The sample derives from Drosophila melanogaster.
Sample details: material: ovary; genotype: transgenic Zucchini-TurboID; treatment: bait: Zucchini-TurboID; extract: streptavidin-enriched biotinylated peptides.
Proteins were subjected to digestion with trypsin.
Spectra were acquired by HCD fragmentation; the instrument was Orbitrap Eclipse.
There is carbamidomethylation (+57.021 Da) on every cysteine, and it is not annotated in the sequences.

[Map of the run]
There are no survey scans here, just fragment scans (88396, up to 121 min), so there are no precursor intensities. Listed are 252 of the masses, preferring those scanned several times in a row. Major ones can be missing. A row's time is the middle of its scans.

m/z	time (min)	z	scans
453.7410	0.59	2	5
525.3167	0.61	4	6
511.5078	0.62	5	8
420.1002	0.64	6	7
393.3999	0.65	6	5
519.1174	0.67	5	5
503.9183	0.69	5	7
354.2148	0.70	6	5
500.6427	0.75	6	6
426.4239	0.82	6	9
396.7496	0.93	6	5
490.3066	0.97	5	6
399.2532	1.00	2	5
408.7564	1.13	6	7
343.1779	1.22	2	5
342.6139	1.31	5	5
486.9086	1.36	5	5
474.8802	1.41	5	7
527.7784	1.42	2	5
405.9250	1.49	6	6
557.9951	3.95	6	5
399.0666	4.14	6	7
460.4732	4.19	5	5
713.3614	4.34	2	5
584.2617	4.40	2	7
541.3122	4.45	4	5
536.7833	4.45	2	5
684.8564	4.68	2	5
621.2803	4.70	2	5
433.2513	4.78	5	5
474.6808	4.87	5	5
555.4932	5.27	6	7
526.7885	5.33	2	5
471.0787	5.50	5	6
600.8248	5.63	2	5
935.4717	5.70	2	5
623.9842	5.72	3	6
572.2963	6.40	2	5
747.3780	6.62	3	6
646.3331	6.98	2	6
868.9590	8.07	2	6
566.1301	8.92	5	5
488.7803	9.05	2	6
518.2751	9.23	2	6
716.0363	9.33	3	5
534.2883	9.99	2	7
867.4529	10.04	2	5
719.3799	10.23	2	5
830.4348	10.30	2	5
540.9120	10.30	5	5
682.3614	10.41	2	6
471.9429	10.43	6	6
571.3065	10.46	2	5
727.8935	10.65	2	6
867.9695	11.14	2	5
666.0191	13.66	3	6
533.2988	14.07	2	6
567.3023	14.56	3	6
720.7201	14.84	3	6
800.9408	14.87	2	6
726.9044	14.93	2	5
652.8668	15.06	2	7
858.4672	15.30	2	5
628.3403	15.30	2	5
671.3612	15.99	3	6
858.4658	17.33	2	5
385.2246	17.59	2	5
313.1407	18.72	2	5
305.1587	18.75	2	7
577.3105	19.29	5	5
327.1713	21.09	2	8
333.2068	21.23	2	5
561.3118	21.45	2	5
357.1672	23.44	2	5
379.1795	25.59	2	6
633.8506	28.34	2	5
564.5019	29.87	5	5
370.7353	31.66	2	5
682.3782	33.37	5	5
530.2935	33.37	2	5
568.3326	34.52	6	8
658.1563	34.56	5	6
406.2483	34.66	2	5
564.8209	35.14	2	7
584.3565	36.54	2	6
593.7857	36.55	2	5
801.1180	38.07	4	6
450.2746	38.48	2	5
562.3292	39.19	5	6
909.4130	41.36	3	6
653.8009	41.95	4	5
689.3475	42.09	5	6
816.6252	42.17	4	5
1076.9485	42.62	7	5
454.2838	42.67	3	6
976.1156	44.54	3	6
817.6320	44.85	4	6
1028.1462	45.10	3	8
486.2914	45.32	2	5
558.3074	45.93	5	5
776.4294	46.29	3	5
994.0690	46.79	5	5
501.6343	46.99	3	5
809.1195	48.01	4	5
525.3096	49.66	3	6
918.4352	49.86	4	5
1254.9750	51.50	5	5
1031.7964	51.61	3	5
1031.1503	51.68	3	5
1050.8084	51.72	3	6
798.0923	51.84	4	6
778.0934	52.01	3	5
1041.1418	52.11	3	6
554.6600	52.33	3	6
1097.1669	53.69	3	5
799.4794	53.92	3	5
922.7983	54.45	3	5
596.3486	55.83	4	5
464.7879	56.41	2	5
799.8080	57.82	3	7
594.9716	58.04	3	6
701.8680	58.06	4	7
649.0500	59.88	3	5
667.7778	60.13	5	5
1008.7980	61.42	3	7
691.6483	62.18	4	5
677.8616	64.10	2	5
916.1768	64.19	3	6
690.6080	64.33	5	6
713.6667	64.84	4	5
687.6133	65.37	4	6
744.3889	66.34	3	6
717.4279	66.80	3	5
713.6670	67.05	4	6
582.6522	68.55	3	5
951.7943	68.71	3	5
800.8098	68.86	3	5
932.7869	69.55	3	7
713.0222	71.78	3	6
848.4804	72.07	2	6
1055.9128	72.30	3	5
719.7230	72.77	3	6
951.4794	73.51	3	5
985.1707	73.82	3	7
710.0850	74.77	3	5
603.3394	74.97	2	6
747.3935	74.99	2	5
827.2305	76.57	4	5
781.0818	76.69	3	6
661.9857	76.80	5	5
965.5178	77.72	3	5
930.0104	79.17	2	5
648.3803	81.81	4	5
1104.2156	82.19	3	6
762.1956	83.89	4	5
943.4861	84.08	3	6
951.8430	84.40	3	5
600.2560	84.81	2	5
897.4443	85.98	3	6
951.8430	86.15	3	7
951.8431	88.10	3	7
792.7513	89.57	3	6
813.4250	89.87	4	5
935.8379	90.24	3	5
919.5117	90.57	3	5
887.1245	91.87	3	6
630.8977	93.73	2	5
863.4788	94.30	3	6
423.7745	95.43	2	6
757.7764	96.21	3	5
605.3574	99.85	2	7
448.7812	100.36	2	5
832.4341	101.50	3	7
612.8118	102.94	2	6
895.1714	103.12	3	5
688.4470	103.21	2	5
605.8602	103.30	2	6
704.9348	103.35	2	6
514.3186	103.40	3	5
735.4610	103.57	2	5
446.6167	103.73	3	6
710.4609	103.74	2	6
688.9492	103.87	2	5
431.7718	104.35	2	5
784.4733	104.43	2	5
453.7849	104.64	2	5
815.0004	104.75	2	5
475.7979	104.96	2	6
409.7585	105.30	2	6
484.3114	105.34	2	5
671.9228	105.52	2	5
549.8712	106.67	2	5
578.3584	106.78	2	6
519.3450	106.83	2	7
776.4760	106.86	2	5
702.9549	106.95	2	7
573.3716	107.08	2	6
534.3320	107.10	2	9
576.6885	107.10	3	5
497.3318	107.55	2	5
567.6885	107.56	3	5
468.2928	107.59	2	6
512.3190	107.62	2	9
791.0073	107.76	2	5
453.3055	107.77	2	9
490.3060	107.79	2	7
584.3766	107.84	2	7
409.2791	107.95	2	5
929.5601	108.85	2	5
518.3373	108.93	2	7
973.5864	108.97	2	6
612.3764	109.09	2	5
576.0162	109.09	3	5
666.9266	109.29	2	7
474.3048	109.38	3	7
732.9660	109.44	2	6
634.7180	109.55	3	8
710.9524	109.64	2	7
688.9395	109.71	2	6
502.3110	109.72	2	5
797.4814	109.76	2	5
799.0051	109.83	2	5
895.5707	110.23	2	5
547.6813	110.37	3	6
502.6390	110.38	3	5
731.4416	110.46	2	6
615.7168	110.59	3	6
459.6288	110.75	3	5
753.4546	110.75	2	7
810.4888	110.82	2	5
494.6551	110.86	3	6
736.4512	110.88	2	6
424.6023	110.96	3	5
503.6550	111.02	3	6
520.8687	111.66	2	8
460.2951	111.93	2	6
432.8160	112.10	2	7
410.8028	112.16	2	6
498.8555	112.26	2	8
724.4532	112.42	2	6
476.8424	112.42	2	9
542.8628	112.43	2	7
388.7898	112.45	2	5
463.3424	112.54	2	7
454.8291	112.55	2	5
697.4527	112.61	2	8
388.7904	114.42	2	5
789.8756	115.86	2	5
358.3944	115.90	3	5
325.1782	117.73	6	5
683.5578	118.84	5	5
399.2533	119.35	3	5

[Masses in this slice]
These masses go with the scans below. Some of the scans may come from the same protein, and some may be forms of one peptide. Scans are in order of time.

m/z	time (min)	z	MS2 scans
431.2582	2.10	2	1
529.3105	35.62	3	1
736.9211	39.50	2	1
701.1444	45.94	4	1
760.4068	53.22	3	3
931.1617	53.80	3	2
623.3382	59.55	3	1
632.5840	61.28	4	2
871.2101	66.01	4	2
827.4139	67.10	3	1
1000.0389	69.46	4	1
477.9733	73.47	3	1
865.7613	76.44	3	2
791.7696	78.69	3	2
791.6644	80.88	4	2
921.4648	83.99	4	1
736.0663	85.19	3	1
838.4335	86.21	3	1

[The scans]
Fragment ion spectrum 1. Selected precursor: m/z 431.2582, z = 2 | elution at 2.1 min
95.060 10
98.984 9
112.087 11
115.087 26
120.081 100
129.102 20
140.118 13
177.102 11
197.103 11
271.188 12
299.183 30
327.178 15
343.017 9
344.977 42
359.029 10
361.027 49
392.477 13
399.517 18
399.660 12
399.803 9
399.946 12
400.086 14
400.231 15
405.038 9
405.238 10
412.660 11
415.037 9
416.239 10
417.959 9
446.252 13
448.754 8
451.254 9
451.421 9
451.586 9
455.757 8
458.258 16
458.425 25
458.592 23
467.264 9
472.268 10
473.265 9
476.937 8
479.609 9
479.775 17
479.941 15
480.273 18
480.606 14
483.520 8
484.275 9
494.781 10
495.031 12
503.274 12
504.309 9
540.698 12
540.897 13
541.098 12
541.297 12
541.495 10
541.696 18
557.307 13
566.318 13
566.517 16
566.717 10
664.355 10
Proposed peptides: unidentified

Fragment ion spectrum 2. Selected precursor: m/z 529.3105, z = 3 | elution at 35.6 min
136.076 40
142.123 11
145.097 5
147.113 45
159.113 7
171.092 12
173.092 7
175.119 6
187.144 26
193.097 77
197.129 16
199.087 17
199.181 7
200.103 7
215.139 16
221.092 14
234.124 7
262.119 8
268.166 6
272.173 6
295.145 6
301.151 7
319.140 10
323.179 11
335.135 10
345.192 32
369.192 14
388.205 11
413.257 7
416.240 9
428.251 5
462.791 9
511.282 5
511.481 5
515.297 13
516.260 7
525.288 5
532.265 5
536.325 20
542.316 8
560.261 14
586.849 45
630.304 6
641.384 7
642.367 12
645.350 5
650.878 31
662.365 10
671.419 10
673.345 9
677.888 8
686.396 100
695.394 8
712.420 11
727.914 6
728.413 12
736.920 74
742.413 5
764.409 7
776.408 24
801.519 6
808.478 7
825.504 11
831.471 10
Proposed peptides: {"ITAQTFVIAVGGRPR": "99%"}
Protein: Thioredoxin reductase 1, mitochondrial (Trxr1, P91938)
Peak labels: y13^2 686.40, y14^2 736.92, y11^2 586.85, y12^2 650.88, a2 187.14, y10^2 536.33, b2 215.14, b2-H2O 197.13, y12-NH3^2 642.37, y14-NH3^2 728.41, y7 712.42, y8 825.50, y9^2 462.79, y5 542.32, y7-NH3 695.39, y13-NH3^2 677.89, y8^2 413.26, y8-NH3 808.48, y6 641.38, int. TA 173.09, int. AQ 200.10, int. TAQ 301.15, y1 175.12, y2 272.17, y14-H2O^2 727.91, b3-H2O 268.17, y5-NH3 525.29, int. TA-CO 145.10

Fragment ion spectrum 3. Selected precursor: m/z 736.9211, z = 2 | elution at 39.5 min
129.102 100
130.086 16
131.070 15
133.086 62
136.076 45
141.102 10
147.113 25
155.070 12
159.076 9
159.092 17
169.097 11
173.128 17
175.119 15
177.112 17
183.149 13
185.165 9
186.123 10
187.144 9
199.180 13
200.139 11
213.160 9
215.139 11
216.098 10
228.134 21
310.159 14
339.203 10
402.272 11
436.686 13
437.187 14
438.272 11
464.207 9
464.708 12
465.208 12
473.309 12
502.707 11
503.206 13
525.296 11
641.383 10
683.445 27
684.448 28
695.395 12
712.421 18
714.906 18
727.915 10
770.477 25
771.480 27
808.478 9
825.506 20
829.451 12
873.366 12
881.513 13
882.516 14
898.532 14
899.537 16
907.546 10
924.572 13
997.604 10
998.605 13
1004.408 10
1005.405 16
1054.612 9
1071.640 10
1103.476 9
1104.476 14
Relative to scan 2, the neutral mass is about 113.08 Da lighter. Recurring here: scan 2's y1, y6, y7 and y8.
Proposed peptides: {"TAQTFVIAVGGRPR": "90%"}
Protein: Thioredoxin reductase 1, mitochondrial (Trxr1, P91938)
Peak labels: y8 825.51, y7 712.42, y1 175.12, y9 924.57, y7-NH3 695.40, precursor-H2O^2 727.92, y9-NH3 907.55, y10 1071.64, y6 641.38, y10-NH3 1054.61, y8-NH3 808.48

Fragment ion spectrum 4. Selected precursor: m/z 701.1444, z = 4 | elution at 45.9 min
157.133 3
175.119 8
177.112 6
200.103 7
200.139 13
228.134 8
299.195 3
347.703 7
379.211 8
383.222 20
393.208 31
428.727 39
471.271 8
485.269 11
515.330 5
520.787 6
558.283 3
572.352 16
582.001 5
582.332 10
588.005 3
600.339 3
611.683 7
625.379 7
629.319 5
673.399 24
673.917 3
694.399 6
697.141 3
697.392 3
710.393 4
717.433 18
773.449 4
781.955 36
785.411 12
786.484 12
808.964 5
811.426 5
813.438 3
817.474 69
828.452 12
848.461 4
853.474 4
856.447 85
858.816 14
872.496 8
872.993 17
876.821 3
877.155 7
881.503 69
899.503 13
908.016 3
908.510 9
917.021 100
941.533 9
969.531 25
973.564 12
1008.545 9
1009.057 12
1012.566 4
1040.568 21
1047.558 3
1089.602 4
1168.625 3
Proposed peptides: not identified

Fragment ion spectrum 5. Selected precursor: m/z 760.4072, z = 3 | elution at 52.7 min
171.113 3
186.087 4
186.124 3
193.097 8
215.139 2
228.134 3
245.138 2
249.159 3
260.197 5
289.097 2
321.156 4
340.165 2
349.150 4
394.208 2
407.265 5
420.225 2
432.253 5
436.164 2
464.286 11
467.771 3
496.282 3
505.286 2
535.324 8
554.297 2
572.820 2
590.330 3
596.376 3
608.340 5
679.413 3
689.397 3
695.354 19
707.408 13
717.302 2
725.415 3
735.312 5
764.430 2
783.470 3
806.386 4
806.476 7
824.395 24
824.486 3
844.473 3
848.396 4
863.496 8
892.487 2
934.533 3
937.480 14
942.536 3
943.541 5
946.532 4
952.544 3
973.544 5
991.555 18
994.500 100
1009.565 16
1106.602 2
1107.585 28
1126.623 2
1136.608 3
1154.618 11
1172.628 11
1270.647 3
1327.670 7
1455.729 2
Proposed peptides: {"EPGKTLVVGAGYIGLECAGFLK": "99%"}
Protein: Thioredoxin reductase 1, mitochondrial (Trxr1, P91938)
Peak labels: y9 994.50, y10 1107.59, y7 824.40, y6 695.35, b11-H2O 991.56, b11 1009.57, y8 937.48, b7-H2O 707.41, b12-H2O 1154.62, y4 464.29, b12 1172.63, y5 535.32, b9-H2O 863.50, b8-H2O 806.48, y12 1327.67, b9-H2O^2 432.25, b6-H2O 608.34, y2 260.20, y3 407.27, int. GAG 186.09, y7-H2O 806.39, int. GAGY 349.15, y11 1270.65, b10-H2O 934.53, int. GK 186.12, int. IG 171.11, b11-H2O^2 496.28, b10 952.54, b8 824.49, int. PGKTLV 596.38, int. VGA 228.13, b7 725.42, b10-H2O^2 467.77, int. CAG 289.10, y14 1455.73, int. TL 215.14, b4-H2O 394.21, int. CAGF 436.16, b11^2 505.29, y10^2 554.30

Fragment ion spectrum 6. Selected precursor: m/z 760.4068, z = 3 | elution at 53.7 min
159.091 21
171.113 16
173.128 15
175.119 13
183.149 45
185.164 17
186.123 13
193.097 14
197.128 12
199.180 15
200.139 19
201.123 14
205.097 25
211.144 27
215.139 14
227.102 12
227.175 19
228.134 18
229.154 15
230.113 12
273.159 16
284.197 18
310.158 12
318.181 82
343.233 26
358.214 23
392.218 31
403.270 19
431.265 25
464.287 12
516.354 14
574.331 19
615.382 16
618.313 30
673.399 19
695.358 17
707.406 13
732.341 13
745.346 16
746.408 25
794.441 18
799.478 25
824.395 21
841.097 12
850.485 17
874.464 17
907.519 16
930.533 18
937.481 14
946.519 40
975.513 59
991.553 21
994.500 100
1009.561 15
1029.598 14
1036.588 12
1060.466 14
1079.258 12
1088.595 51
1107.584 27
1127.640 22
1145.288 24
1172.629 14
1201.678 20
The same precursor as scan 5. Recurring here: scan 5's b11, b12, y4, y6, y7, y8, y9 and y10.
Proposed peptides: {"EPGKTLVVGAGYIGLECAGFLK": "90%"}
Protein: Thioredoxin reductase 1, mitochondrial (Trxr1, P91938)
Peak labels: y9 994.50, y10 1107.58, y7 824.40, b11-H2O 991.55, y6 695.36, b11 1009.56, y8 937.48, b12 1172.63, b7-H2O 707.41, y4 464.29, b2 227.10
Probably mixed in: FGLLLTQKPEPIY [z=2] - b2 205.10, b3 318.18, y3 392.22, b4 431.27, y5 618.31, y6 746.41, y7 874.46, y8 975.51, y9 1088.60, b10 1127.64, y10 1201.68

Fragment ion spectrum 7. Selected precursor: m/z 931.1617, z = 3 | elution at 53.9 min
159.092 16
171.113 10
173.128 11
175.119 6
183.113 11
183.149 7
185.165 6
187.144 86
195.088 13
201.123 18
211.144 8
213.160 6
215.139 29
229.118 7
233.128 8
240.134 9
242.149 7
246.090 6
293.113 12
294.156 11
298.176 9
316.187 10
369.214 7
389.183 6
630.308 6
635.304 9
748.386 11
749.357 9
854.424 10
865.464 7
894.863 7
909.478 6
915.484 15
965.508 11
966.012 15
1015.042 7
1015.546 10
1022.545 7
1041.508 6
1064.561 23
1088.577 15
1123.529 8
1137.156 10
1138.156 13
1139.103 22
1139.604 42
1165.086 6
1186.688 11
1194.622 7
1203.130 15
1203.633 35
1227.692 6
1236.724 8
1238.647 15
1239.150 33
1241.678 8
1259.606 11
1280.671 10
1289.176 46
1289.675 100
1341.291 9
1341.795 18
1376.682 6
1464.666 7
Proposed peptides: {"TITAQTFVIAVGGRPRYPDIPGAVEY": "90%"}
Protein: Thioredoxin reductase 1, mitochondrial (Trxr1, P91938)
Peak labels: y24^2+i 1289.68, a2 187.14, y24^2 1289.18, y21^2+i 1139.60, y22^2+i 1203.63, y23^2+i 1239.15, b2 215.14, y21^2 1139.10, y22^2 1203.13, y23^2 1238.65, y20^2 1088.58, y18^2+i 966.01, y2-H2O 293.11, y7 748.39, y18^2 965.51, b3 316.19, y24-NH3^2 1280.67, y19^2+i 1015.55, b3-H2O 298.18, y6 635.30, b13-H2O 1241.68, y10 1123.53, b4-H2O 369.21, b19^2 1022.55, y19^2 1015.04, y22-NH3^2 1194.62, y12 1376.68

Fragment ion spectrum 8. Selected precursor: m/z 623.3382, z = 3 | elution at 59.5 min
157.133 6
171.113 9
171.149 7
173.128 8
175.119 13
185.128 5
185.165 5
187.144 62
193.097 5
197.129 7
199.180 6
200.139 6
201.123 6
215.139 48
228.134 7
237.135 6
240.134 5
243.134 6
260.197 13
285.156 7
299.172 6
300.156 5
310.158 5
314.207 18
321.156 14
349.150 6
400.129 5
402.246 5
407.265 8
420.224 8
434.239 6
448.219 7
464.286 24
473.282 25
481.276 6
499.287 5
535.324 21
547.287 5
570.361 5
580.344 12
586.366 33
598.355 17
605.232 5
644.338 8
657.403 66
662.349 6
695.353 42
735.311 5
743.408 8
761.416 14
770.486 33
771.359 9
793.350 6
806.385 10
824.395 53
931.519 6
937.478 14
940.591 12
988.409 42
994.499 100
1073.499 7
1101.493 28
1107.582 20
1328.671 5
Compared with scan 6, the neutral mass is about 411.21 Da lighter. Recurring here: that scan's y4, y6, y7, y8, y9 and y10. Shifted by that mass: scan 6's b11 to 598.36 (b7 here), b12 to 761.42 (b8 here).
Proposed peptides: {"TLVVGAGYIGLECAGFLK": "99%"}
Protein: Thioredoxin reductase 1, mitochondrial (Trxr1, P91938)
Peak labels: y9 994.50, a2 187.14, y7 824.40, b2 215.14, y6 695.35, y4 464.29, y5 535.32, y10 1107.58, b3 314.21, b7 598.36, b8 761.42, y8 937.48, y2 260.20, b7-H2O 580.34, y7-H2O 806.39, int. IG 171.11, y3 407.27, b8-H2O 743.41, int. VGA 228.13, int. VGAG 285.16, b2-H2O 197.13, int. GAGY 349.15, b10 931.52, int. LE 243.13, a7 570.36, int. GLE 300.16
Probably mixed in: VHICNFCGLIAIANLR [z=3] - y1 175.12, b2 237.14, y3 402.25, y4 473.28, y5 586.37, y6 657.40, y7 770.49, b6 771.36, y9 940.59, b8 988.41, b9 1101.49

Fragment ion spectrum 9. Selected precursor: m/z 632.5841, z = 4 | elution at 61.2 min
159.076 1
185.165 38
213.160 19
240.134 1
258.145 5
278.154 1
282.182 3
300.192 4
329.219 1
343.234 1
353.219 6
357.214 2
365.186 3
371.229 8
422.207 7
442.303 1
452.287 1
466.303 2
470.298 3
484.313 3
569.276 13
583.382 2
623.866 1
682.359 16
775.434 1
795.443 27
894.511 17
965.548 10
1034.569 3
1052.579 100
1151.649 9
Proposed peptides: {"AVSLLKESTFPDIRAVPHMVCR selected as M+1": "35%"}
Peak labels: b4 371.23, b4-H2O 353.22, b3 258.15, b5 484.31, b5-H2O 466.30, b3-H2O 240.13, a4 343.23
Probably mixed in: IVSAVLLFGSMK [z=2] - b2 213.16, y2 278.15, b3 300.19, y3 365.19, y4 422.21, b5 470.30, y5 569.28, b6 583.38, y6 682.36, y7 795.44, y8 894.51, y9 965.55, y10 1052.58, y11 1151.65

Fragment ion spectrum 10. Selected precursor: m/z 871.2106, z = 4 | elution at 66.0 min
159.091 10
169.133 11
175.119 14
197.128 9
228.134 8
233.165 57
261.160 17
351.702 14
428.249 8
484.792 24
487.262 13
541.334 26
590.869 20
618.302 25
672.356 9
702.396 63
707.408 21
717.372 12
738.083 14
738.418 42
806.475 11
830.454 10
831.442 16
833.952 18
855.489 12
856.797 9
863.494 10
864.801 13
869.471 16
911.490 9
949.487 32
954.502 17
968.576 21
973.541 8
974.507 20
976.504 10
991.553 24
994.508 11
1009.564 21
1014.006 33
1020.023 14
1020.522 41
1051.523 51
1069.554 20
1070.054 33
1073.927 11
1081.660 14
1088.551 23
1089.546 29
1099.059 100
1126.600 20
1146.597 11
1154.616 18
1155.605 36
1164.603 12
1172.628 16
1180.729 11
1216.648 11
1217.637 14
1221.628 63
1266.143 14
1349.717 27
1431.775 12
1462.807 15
Compared with scan 5, this peptide measures about 1202.61 Da heavier. Shared peaks include scan 5's b11 and b12. Shifted by that mass, divided by the ion's charge: that scan's y2 to 1462.81 (y13 here), y10^2 to 1155.61 (y21^2 here).
Proposed peptides: {"EPGKTLVVGAGYIGLECAGFLKGLGYEPTVMVR": "99%"}
Protein: Thioredoxin reductase 1, mitochondrial (Trxr1, P91938)
Peak labels: y20^2 1099.06, y6 702.40, y11 1221.63, int. FL-CO 233.17, y9 1051.52, y21^2 1155.61, y18^2 1014.01, y17^2 949.49, y12 1349.72, b11-H2O 991.55, b7-H2O 707.41, b11 1009.56, y15^2 833.95, b12-H2O 1154.62, int. FL 261.16, b12 1172.63, y7 831.44, y16^2 869.47, y13 1462.81, y1 175.12, y6^2 351.70, y10 1164.60, y10-H2O 1146.60, b8-H2O 806.48, y8 994.51, b9-H2O 863.49, int. VGA 228.13

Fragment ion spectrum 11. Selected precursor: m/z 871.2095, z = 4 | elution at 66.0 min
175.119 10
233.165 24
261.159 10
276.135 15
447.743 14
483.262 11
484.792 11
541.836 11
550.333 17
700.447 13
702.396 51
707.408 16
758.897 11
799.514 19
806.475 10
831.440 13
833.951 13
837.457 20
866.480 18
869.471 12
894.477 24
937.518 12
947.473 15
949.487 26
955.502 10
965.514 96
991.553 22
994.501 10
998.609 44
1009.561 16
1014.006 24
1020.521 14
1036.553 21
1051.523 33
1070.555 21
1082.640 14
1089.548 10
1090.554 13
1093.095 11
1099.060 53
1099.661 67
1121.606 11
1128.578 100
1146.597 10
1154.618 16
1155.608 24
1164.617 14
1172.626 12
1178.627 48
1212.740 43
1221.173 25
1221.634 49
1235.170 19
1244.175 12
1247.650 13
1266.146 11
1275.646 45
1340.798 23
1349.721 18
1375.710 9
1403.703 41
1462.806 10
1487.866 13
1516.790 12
The same precursor as scan 10 and at about the same time. The peaks in common include that scan's y12, y13, y15^2, y16^2, y17^2, y18^2, y20^2 and y21^2.
Proposed peptides: {"EPGKTLVVGAGYIGLECAGFLKGLGYEPTVMVR": "99%"}
Protein: Thioredoxin reductase 1, mitochondrial (Trxr1, P91938)
Peak labels: y20^2 1099.06, y6 702.40, y11 1221.63, y9 1051.52, y17^2 949.49, y21^2 1155.61, y18^2 1014.01, b11-H2O 991.55, y19^2 1070.56, y12 1349.72, b7-H2O 707.41, b12-H2O 1154.62, b11 1009.56, int. AGF 276.14, y10 1164.62, y15^2 833.95, y7 831.44, y20-NH3^2 1090.55, b12 1172.63, y16^2 869.47, y10-H2O 1146.60, y8 994.50, y1 175.12, y13 1462.81, b8-H2O 806.48

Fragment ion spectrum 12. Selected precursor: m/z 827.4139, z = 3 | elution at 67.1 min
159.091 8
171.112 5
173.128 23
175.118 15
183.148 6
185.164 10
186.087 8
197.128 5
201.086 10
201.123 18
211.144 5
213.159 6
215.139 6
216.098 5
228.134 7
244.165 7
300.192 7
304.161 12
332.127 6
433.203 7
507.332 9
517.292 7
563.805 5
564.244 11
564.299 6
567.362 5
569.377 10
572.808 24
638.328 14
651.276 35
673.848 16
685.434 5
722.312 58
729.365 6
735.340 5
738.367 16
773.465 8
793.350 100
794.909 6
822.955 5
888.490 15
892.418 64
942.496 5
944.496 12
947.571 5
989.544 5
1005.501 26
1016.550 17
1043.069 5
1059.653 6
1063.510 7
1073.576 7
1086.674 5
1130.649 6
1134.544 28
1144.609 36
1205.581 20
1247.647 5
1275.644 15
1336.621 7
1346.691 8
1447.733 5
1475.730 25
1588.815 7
Proposed peptides: {"SIVLRGFDQQMAELVAASMEER": "99%"}
Protein: Thioredoxin reductase 1, mitochondrial (Trxr1, P91938)
Peak labels: y7 793.35, y8 892.42, y6 722.31, b10 1144.61, y5 651.28, y10 1134.54, y9 1005.50, b13 1475.73, b10^2 572.81, a2 173.13, y11 1205.58, b2 201.12, b9 1016.55, b12^2 673.85, b13^2 738.37, b8 888.49, y1 175.12, b11 1275.64, b11^2 638.33, y2 304.16, y4 564.24, int. AE 201.09, b5 569.38, int. IV-CO 185.16, b7 773.47, b12 1346.69, b14 1588.82, y12 1336.62, y3 433.20, b3 300.19, b13-H2O^2 729.37, int. MAE 332.13, b14^2 794.91, b10-NH3^2 564.30, int. IV 213.16, b10-H2O^2 563.81, a13 1447.73, a11 1247.65, int. VA 171.11

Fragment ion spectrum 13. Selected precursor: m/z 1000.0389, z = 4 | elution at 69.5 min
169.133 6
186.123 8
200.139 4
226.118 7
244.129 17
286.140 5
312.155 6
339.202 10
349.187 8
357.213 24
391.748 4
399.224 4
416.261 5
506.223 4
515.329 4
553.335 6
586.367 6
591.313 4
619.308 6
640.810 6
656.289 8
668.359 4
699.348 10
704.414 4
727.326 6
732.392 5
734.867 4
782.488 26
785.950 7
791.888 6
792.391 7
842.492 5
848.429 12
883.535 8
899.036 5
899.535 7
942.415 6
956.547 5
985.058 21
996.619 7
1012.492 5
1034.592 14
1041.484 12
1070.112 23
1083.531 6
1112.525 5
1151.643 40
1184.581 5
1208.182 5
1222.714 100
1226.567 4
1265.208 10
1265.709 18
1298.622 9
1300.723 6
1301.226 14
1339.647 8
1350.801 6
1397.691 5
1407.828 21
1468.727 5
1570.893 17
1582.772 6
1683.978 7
Proposed peptides: {"DKIPVDSQEATNVANIYAVGDIIYGKPELTPVAVLAGR": "99%"}
Protein: Thioredoxin reductase 1, mitochondrial (Trxr1, P91938)
Peak labels: y12 1222.71, y22^2 1151.64, y8 782.49, b3 357.21, y21^2 1070.11, y14 1407.83, y19^2 985.06, y24^2+i 1265.71, y15 1570.89, b2 244.13, y25^2+i 1301.23, y20^2 1034.59, b16^2 848.43, b13^2 699.35, b3-H2O 339.20, y24^2 1265.21, b12 1298.62, int. PVDSQE 656.29, int. YGK 349.19, y9 883.54, int. GK 186.12, y10 996.62, y15^2 785.95, y17^2+i 899.54, b15^2+i 792.39, y16 1683.98, b2-H2O 226.12, b15^2 791.89, y25^2 1300.72, y6 586.37, int. PVD 312.16, b5 553.34, b10 1083.53, b12-H2O^2 640.81, y13 1350.80, b15 1582.77, y18^2 956.55, y23^2 1208.18, b9 1012.49, y17^2 899.04, y16^2 842.49, y4 416.26, int. GDI 286.14, b13 1397.69, b14 1468.73, b11 1184.58, y5 515.33, y14^2 704.41, b14^2 734.87, b6 668.36, int. GDII 399.22, y8^2 391.75

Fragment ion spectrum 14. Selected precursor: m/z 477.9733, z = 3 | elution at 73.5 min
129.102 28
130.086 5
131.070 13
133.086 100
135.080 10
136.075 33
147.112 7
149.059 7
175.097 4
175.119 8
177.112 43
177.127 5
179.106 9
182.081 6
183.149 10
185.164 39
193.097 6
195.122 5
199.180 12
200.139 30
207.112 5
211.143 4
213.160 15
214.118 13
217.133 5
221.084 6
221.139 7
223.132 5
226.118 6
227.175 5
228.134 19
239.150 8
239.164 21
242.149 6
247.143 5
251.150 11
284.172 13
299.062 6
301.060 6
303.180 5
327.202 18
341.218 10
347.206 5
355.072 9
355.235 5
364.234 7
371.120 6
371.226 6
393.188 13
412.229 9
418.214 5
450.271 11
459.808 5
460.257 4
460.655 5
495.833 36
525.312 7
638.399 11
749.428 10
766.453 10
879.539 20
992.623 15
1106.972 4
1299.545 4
Proposed peptides: {"IVNILLQLIQHK": "99%"}
Protein: 89B helicase (Hel89B, Q71V44)
Peak labels: a2 185.16, y1-H2O 129.10, y7 879.54, b3 327.20, y8 992.62, b2 213.16, y2 284.17, y5 638.40, y6-NH3 749.43, y6 766.45, int. NIL 341.22, y3 412.23, y1 147.11, y4 525.31, int. LLQ 355.24, y1-NH3 130.09

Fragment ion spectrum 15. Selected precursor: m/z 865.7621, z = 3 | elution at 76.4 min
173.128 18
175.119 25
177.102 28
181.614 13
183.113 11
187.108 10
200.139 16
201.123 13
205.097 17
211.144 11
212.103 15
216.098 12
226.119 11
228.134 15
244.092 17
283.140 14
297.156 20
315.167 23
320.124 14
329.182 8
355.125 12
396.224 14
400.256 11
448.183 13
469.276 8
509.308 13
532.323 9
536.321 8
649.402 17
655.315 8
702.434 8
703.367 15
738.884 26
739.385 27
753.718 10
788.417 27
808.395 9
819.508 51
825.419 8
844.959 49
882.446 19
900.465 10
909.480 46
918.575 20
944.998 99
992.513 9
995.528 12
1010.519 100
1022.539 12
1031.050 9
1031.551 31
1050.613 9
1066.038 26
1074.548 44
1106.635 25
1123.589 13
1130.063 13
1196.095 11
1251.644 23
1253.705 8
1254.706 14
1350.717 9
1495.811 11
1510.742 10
Proposed peptides: {"GFDQQMAELVAASMEERGIPFLR": "99%"}
Protein: Thioredoxin reductase 1, mitochondrial (Trxr1, P91938)
Peak labels: y18^2 1010.52, y17^2 945.00, y15^2 844.96, y16^2 909.48, y19^2 1074.55, a2 177.10, y14^2 788.42, y13^2+i 739.39, y13^2 738.88, y19-NH3^2 1066.04, y1 175.12, b2 205.10, int. DQ 244.09, y12^2 703.37, b3 320.12, y20-NH3^2 1130.06, b4 448.18, int. DQ-CO 216.10, int. IP 211.14, y21^2 1196.10, y4 532.32, int. VAAS 329.18, y6 702.43

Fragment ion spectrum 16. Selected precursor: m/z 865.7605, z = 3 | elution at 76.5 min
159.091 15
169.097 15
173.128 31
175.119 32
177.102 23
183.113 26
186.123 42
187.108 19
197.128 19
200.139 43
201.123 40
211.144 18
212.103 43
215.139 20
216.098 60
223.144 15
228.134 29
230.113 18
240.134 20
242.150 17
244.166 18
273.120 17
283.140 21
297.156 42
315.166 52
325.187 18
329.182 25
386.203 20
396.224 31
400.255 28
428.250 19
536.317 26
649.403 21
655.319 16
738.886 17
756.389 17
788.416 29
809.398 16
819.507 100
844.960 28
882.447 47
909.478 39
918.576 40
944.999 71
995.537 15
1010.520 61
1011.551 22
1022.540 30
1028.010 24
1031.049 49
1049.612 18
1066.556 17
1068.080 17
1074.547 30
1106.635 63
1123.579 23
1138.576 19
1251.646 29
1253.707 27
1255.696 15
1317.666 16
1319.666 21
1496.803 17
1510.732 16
Same precursor as scan 15 and at about the same time. Recurring here: scan 15's y1, y13^2, y14^2, y15^2, y16^2, y17^2, y18^2 and y19^2.
Proposed peptides: {"GFDQQMAELVAASMEERGIPFLR": "90%"}
Protein: Thioredoxin reductase 1, mitochondrial (Trxr1, P91938)
Peak labels: y17^2 945.00, y18^2 1010.52, y16^2 909.48, y1 175.12, y19^2 1074.55, y14^2 788.42, y15^2 844.96, a2 177.10, y20^2 1138.58, y13^2 738.89, y11-NH3 1317.67

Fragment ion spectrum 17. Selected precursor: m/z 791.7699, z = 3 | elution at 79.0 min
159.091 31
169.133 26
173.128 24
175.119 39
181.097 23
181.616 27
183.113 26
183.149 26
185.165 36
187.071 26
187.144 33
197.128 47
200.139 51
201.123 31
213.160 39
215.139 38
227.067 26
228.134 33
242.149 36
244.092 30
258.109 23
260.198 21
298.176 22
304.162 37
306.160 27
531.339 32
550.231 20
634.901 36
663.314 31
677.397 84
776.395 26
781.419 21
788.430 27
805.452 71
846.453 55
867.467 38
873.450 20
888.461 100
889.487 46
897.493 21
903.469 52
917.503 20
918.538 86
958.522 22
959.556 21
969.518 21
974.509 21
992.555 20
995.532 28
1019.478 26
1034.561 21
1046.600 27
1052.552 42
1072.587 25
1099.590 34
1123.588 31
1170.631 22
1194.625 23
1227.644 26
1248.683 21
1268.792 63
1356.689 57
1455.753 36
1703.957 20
Proposed peptides: {"VYGLHYIGPVAGEVIQGFAAALK": "90%"}
Protein: Thioredoxin reductase 1, mitochondrial (Trxr1, P91938)
Peak labels: y9 918.54, y7 677.40, y8 805.45, b13 1356.69, b7 846.45, b8 903.47, b14 1455.75, b10 1099.59, int. VAG 228.13, y8-NH3 788.43, b12 1227.64, int. AGE 258.11, b11 1170.63, y2 260.20

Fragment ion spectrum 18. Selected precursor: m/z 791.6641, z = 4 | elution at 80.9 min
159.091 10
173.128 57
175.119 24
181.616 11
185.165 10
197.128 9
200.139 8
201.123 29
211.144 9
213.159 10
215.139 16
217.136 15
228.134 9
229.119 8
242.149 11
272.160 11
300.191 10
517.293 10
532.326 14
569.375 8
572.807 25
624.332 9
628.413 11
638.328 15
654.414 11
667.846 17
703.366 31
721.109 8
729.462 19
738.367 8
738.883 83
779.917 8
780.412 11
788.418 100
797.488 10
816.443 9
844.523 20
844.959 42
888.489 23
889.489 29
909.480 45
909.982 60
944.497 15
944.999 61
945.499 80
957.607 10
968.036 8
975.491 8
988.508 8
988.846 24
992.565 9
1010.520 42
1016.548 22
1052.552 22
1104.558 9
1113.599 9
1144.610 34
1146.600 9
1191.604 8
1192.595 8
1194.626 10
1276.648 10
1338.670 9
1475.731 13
Against scan 15, this peptide measures about 568.36 Da heavier. Recurring here: scan 15's y4, y12^2, y13^2, y14^2, y15^2, y16^2, y17^2 and y18^2. Moved by the same mass: scan 15's b3 to 888.49 (b8 here), b4 to 1016.55 (b9 here).
Proposed peptides: {"SIVLRGFDQQMAELVAASMEERGIPFLR": "99%"}
Protein: Thioredoxin reductase 1, mitochondrial (Trxr1, P91938)
Peak labels: y14^2 788.42, y13^2 738.88, y17^2+i 945.50, y17^2 945.00, y16^2+i 909.98, a2 173.13, y16^2 909.48, y15^2 844.96, y18^2 1010.52, b10 1144.61, y12^2 703.37, b2 201.12, b10^2 572.81, y26^3+i 988.85, y1 175.12, b8 888.49, b9 1016.55, y11^2 667.85, b11^2 638.33, y4 532.33, b13 1475.73, int. VAA 242.15, b3 300.19, int. IV 213.16, int. IV-CO 185.17, y10^2 624.33, int. IP 211.14, y26^3 988.51, b13^2 738.37, b5 569.38

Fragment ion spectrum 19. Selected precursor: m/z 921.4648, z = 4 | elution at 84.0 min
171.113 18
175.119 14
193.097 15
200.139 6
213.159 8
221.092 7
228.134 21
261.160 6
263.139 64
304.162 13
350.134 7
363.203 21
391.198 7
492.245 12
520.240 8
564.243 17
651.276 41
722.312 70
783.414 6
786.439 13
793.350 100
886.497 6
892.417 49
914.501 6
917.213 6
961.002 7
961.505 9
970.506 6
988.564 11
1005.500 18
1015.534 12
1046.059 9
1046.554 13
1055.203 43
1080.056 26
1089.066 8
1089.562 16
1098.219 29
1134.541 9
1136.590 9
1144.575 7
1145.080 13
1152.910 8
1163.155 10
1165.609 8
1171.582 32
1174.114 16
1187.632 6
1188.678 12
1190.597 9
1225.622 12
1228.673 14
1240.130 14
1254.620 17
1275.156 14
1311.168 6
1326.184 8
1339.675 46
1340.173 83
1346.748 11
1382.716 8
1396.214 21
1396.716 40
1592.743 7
Against scan 12, this peptide measures about 1202.61 Da heavier. Shared peaks include that scan's y2, y4, y5, y6, y7, y8, y9 and y10. Moved by the same mass, divided by the ion's charge: scan 12's b10^2 to 1174.11 (b21^2 here), b12^2 to 1275.16 (b23^2 here), b13^2 to 1339.68 (b24^2 here), b14^2 to 1396.21 (b25^2 here).
Proposed peptides: {"GLGYEPTVMVRSIVLRGFDQQMAELVAASMEER": "99%"}
Protein: Thioredoxin reductase 1, mitochondrial (Trxr1, P91938)
Peak labels: y7 793.35, b24^2+i 1340.17, y6 722.31, y8 892.42, b24^2 1339.68, y28^3 1055.20, y5 651.28, b25^2+i 1396.72, y31^3 1171.58, y29^3 1098.22, b3 228.13, a4 363.20, b25^2 1396.21, b2 171.11, y9 1005.50, y4 564.24, b21^2 1174.11, int. GY-CO 193.10, b23^2 1275.16, y1 175.12, b19^2+i 1046.55, y2 304.16, a5 492.25, y10 1134.54, b19^2 1046.06, int. IV 213.16, b5 520.24, b21-NH3^2 1165.61, int. GY 221.09, b4 391.20, int. GYE 350.13, y14 1592.74, a3 200.14, precursor-NH3^4 917.21, b16^2 886.50

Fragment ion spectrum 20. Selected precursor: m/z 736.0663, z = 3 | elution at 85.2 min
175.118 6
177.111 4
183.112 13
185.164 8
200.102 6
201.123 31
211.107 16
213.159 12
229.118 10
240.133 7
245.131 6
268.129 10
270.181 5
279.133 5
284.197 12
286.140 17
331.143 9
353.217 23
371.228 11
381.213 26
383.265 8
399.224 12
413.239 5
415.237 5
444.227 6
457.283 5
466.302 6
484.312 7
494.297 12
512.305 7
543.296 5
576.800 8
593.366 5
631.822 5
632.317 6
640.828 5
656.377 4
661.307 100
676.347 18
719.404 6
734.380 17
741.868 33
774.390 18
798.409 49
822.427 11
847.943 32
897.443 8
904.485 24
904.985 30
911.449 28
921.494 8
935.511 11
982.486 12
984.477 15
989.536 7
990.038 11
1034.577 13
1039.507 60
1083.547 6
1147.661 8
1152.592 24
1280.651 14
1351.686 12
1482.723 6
Proposed peptides: {"EVGLLVIMAQIGAHIPAASCR": "99%"}
Protein: Probable DNA mismatch repair protein Msh6 (Msh6, Q9VUM0)
Peak labels: y6 661.31, y10 1039.51, y15^2 798.41, y14^2 741.87, y16^2 847.94, a2 201.12, y17^2+i 904.99, y8 911.45, b4-H2O 381.21, y11 1152.59, y17^2 904.49, int. IPAA 353.22, y13^2 676.35, y7 774.39, b3 286.14, b2-H2O 211.11, y12 1280.65, int. GLL 284.20, b4 399.22, int. LV 213.16, y13 1351.69, y9 982.49, b5-H2O 494.30, a4 371.23, y19^2+i 990.04, b3-H2O 268.13, b2 229.12, int. MAQ 331.14, int. VGLL 383.27, y11^2 576.80, int. LV-CO 185.16, b5 512.31, int. PAA 240.13, y19^2 989.54, a5 484.31, y1 175.12, y12-NH3^2 632.32, int. IMAQ 444.23, int. AQ 200.10, int. IM 245.13, y14 1482.72, y12^2 640.83, int. VIMA 415.24, int. VGL 270.18, int. LVIM 457.28, y12-H2O^2 631.82, b6-H2O 593.37

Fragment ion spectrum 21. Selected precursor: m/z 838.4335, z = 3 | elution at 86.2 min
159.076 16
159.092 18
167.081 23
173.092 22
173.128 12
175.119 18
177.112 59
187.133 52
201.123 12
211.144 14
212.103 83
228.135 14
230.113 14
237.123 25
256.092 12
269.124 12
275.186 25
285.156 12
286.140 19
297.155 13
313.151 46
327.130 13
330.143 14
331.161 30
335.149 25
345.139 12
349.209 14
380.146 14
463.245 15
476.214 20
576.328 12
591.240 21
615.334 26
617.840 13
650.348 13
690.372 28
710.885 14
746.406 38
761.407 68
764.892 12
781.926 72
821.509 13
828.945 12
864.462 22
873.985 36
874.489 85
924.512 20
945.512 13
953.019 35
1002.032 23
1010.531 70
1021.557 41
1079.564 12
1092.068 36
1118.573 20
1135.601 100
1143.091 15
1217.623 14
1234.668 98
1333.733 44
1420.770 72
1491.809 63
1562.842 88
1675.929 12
Proposed peptides: {"GTATYDGTAIAASVVNFLANLKCR": "99%"}
Protein: Probable DNA mismatch repair protein Msh6 (Msh6, Q9VUM0)
Peak labels: y9 1135.60, y10 1234.67, y14 1562.84, y7 874.49, b3-H2O 212.10, y12 1420.77, y14^2 781.93, y19^2 1010.53, y6 761.41, y13 1491.81, b4-H2O 313.15, y11 1333.73, y8 1021.56, y13^2 746.41, y16^2 873.99, y20^2 1092.07, y18^2 953.02, b4 331.16, y5 690.37, y2 335.15, int. TA 173.09, b6-H2O 591.24, y17^2 924.51, y9-NH3 1118.57, b5-H2O 476.21, y1 175.12, b2 159.08, y3 463.25, b3 230.11, int. TYD 380.15, y12^2 710.89, int. NL 228.14, y10^2 617.84, int. DGTA 345.14, y15 1675.93, y4 576.33

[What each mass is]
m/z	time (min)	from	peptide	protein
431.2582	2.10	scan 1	unknown	-
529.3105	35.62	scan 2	ITAQTFVIAVGGRPR	Trxr1
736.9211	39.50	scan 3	TAQTFVIAVGGRPR	Trxr1
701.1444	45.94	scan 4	unknown	-
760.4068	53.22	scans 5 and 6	EPGKTLVVGAGYIGLECAGFLK	Trxr1
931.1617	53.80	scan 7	TITAQTFVIAVGGRPRYPDIPGAVEY	Trxr1
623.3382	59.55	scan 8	TLVVGAGYIGLECAGFLK	Trxr1
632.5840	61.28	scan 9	AVSLLKESTFPDIRAVPHMVCR selected as M+1 (only a guess)	-
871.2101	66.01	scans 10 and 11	EPGKTLVVGAGYIGLECAGFLKGLGYEPTVMVR	Trxr1
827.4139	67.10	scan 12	SIVLRGFDQQMAELVAASMEER	Trxr1
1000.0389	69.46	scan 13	DKIPVDSQEATNVANIYAVGDIIYGKPELTPVAVLAGR	Trxr1
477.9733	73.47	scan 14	IVNILLQLIQHK	Hel89B
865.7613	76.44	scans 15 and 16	GFDQQMAELVAASMEERGIPFLR	Trxr1
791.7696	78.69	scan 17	VYGLHYIGPVAGEVIQGFAAALK	Trxr1
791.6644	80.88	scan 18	SIVLRGFDQQMAELVAASMEERGIPFLR	Trxr1
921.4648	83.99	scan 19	GLGYEPTVMVRSIVLRGFDQQMAELVAASMEER	Trxr1
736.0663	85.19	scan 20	EVGLLVIMAQIGAHIPAASCR	Msh6
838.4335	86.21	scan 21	GTATYDGTAIAASVVNFLANLKCR	Msh6

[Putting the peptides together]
- Scans 2, 3, 5, 6, 7, 8, 10, 11, 12, 13, 15, 16, 17, 18 and 19: 12 peptides of Thioredoxin reductase 1, mitochondrial (Trxr1, P91938). These scans cover residues 253-278, 291-351, 411-448 and 532-554 of its 596 residues.
- Scans 20 and 21: 2 peptides of Probable DNA mismatch repair protein Msh6 (Msh6, Q9VUM0). These scans cover residues 970-990 and 1042-1065 of its 1190 residues.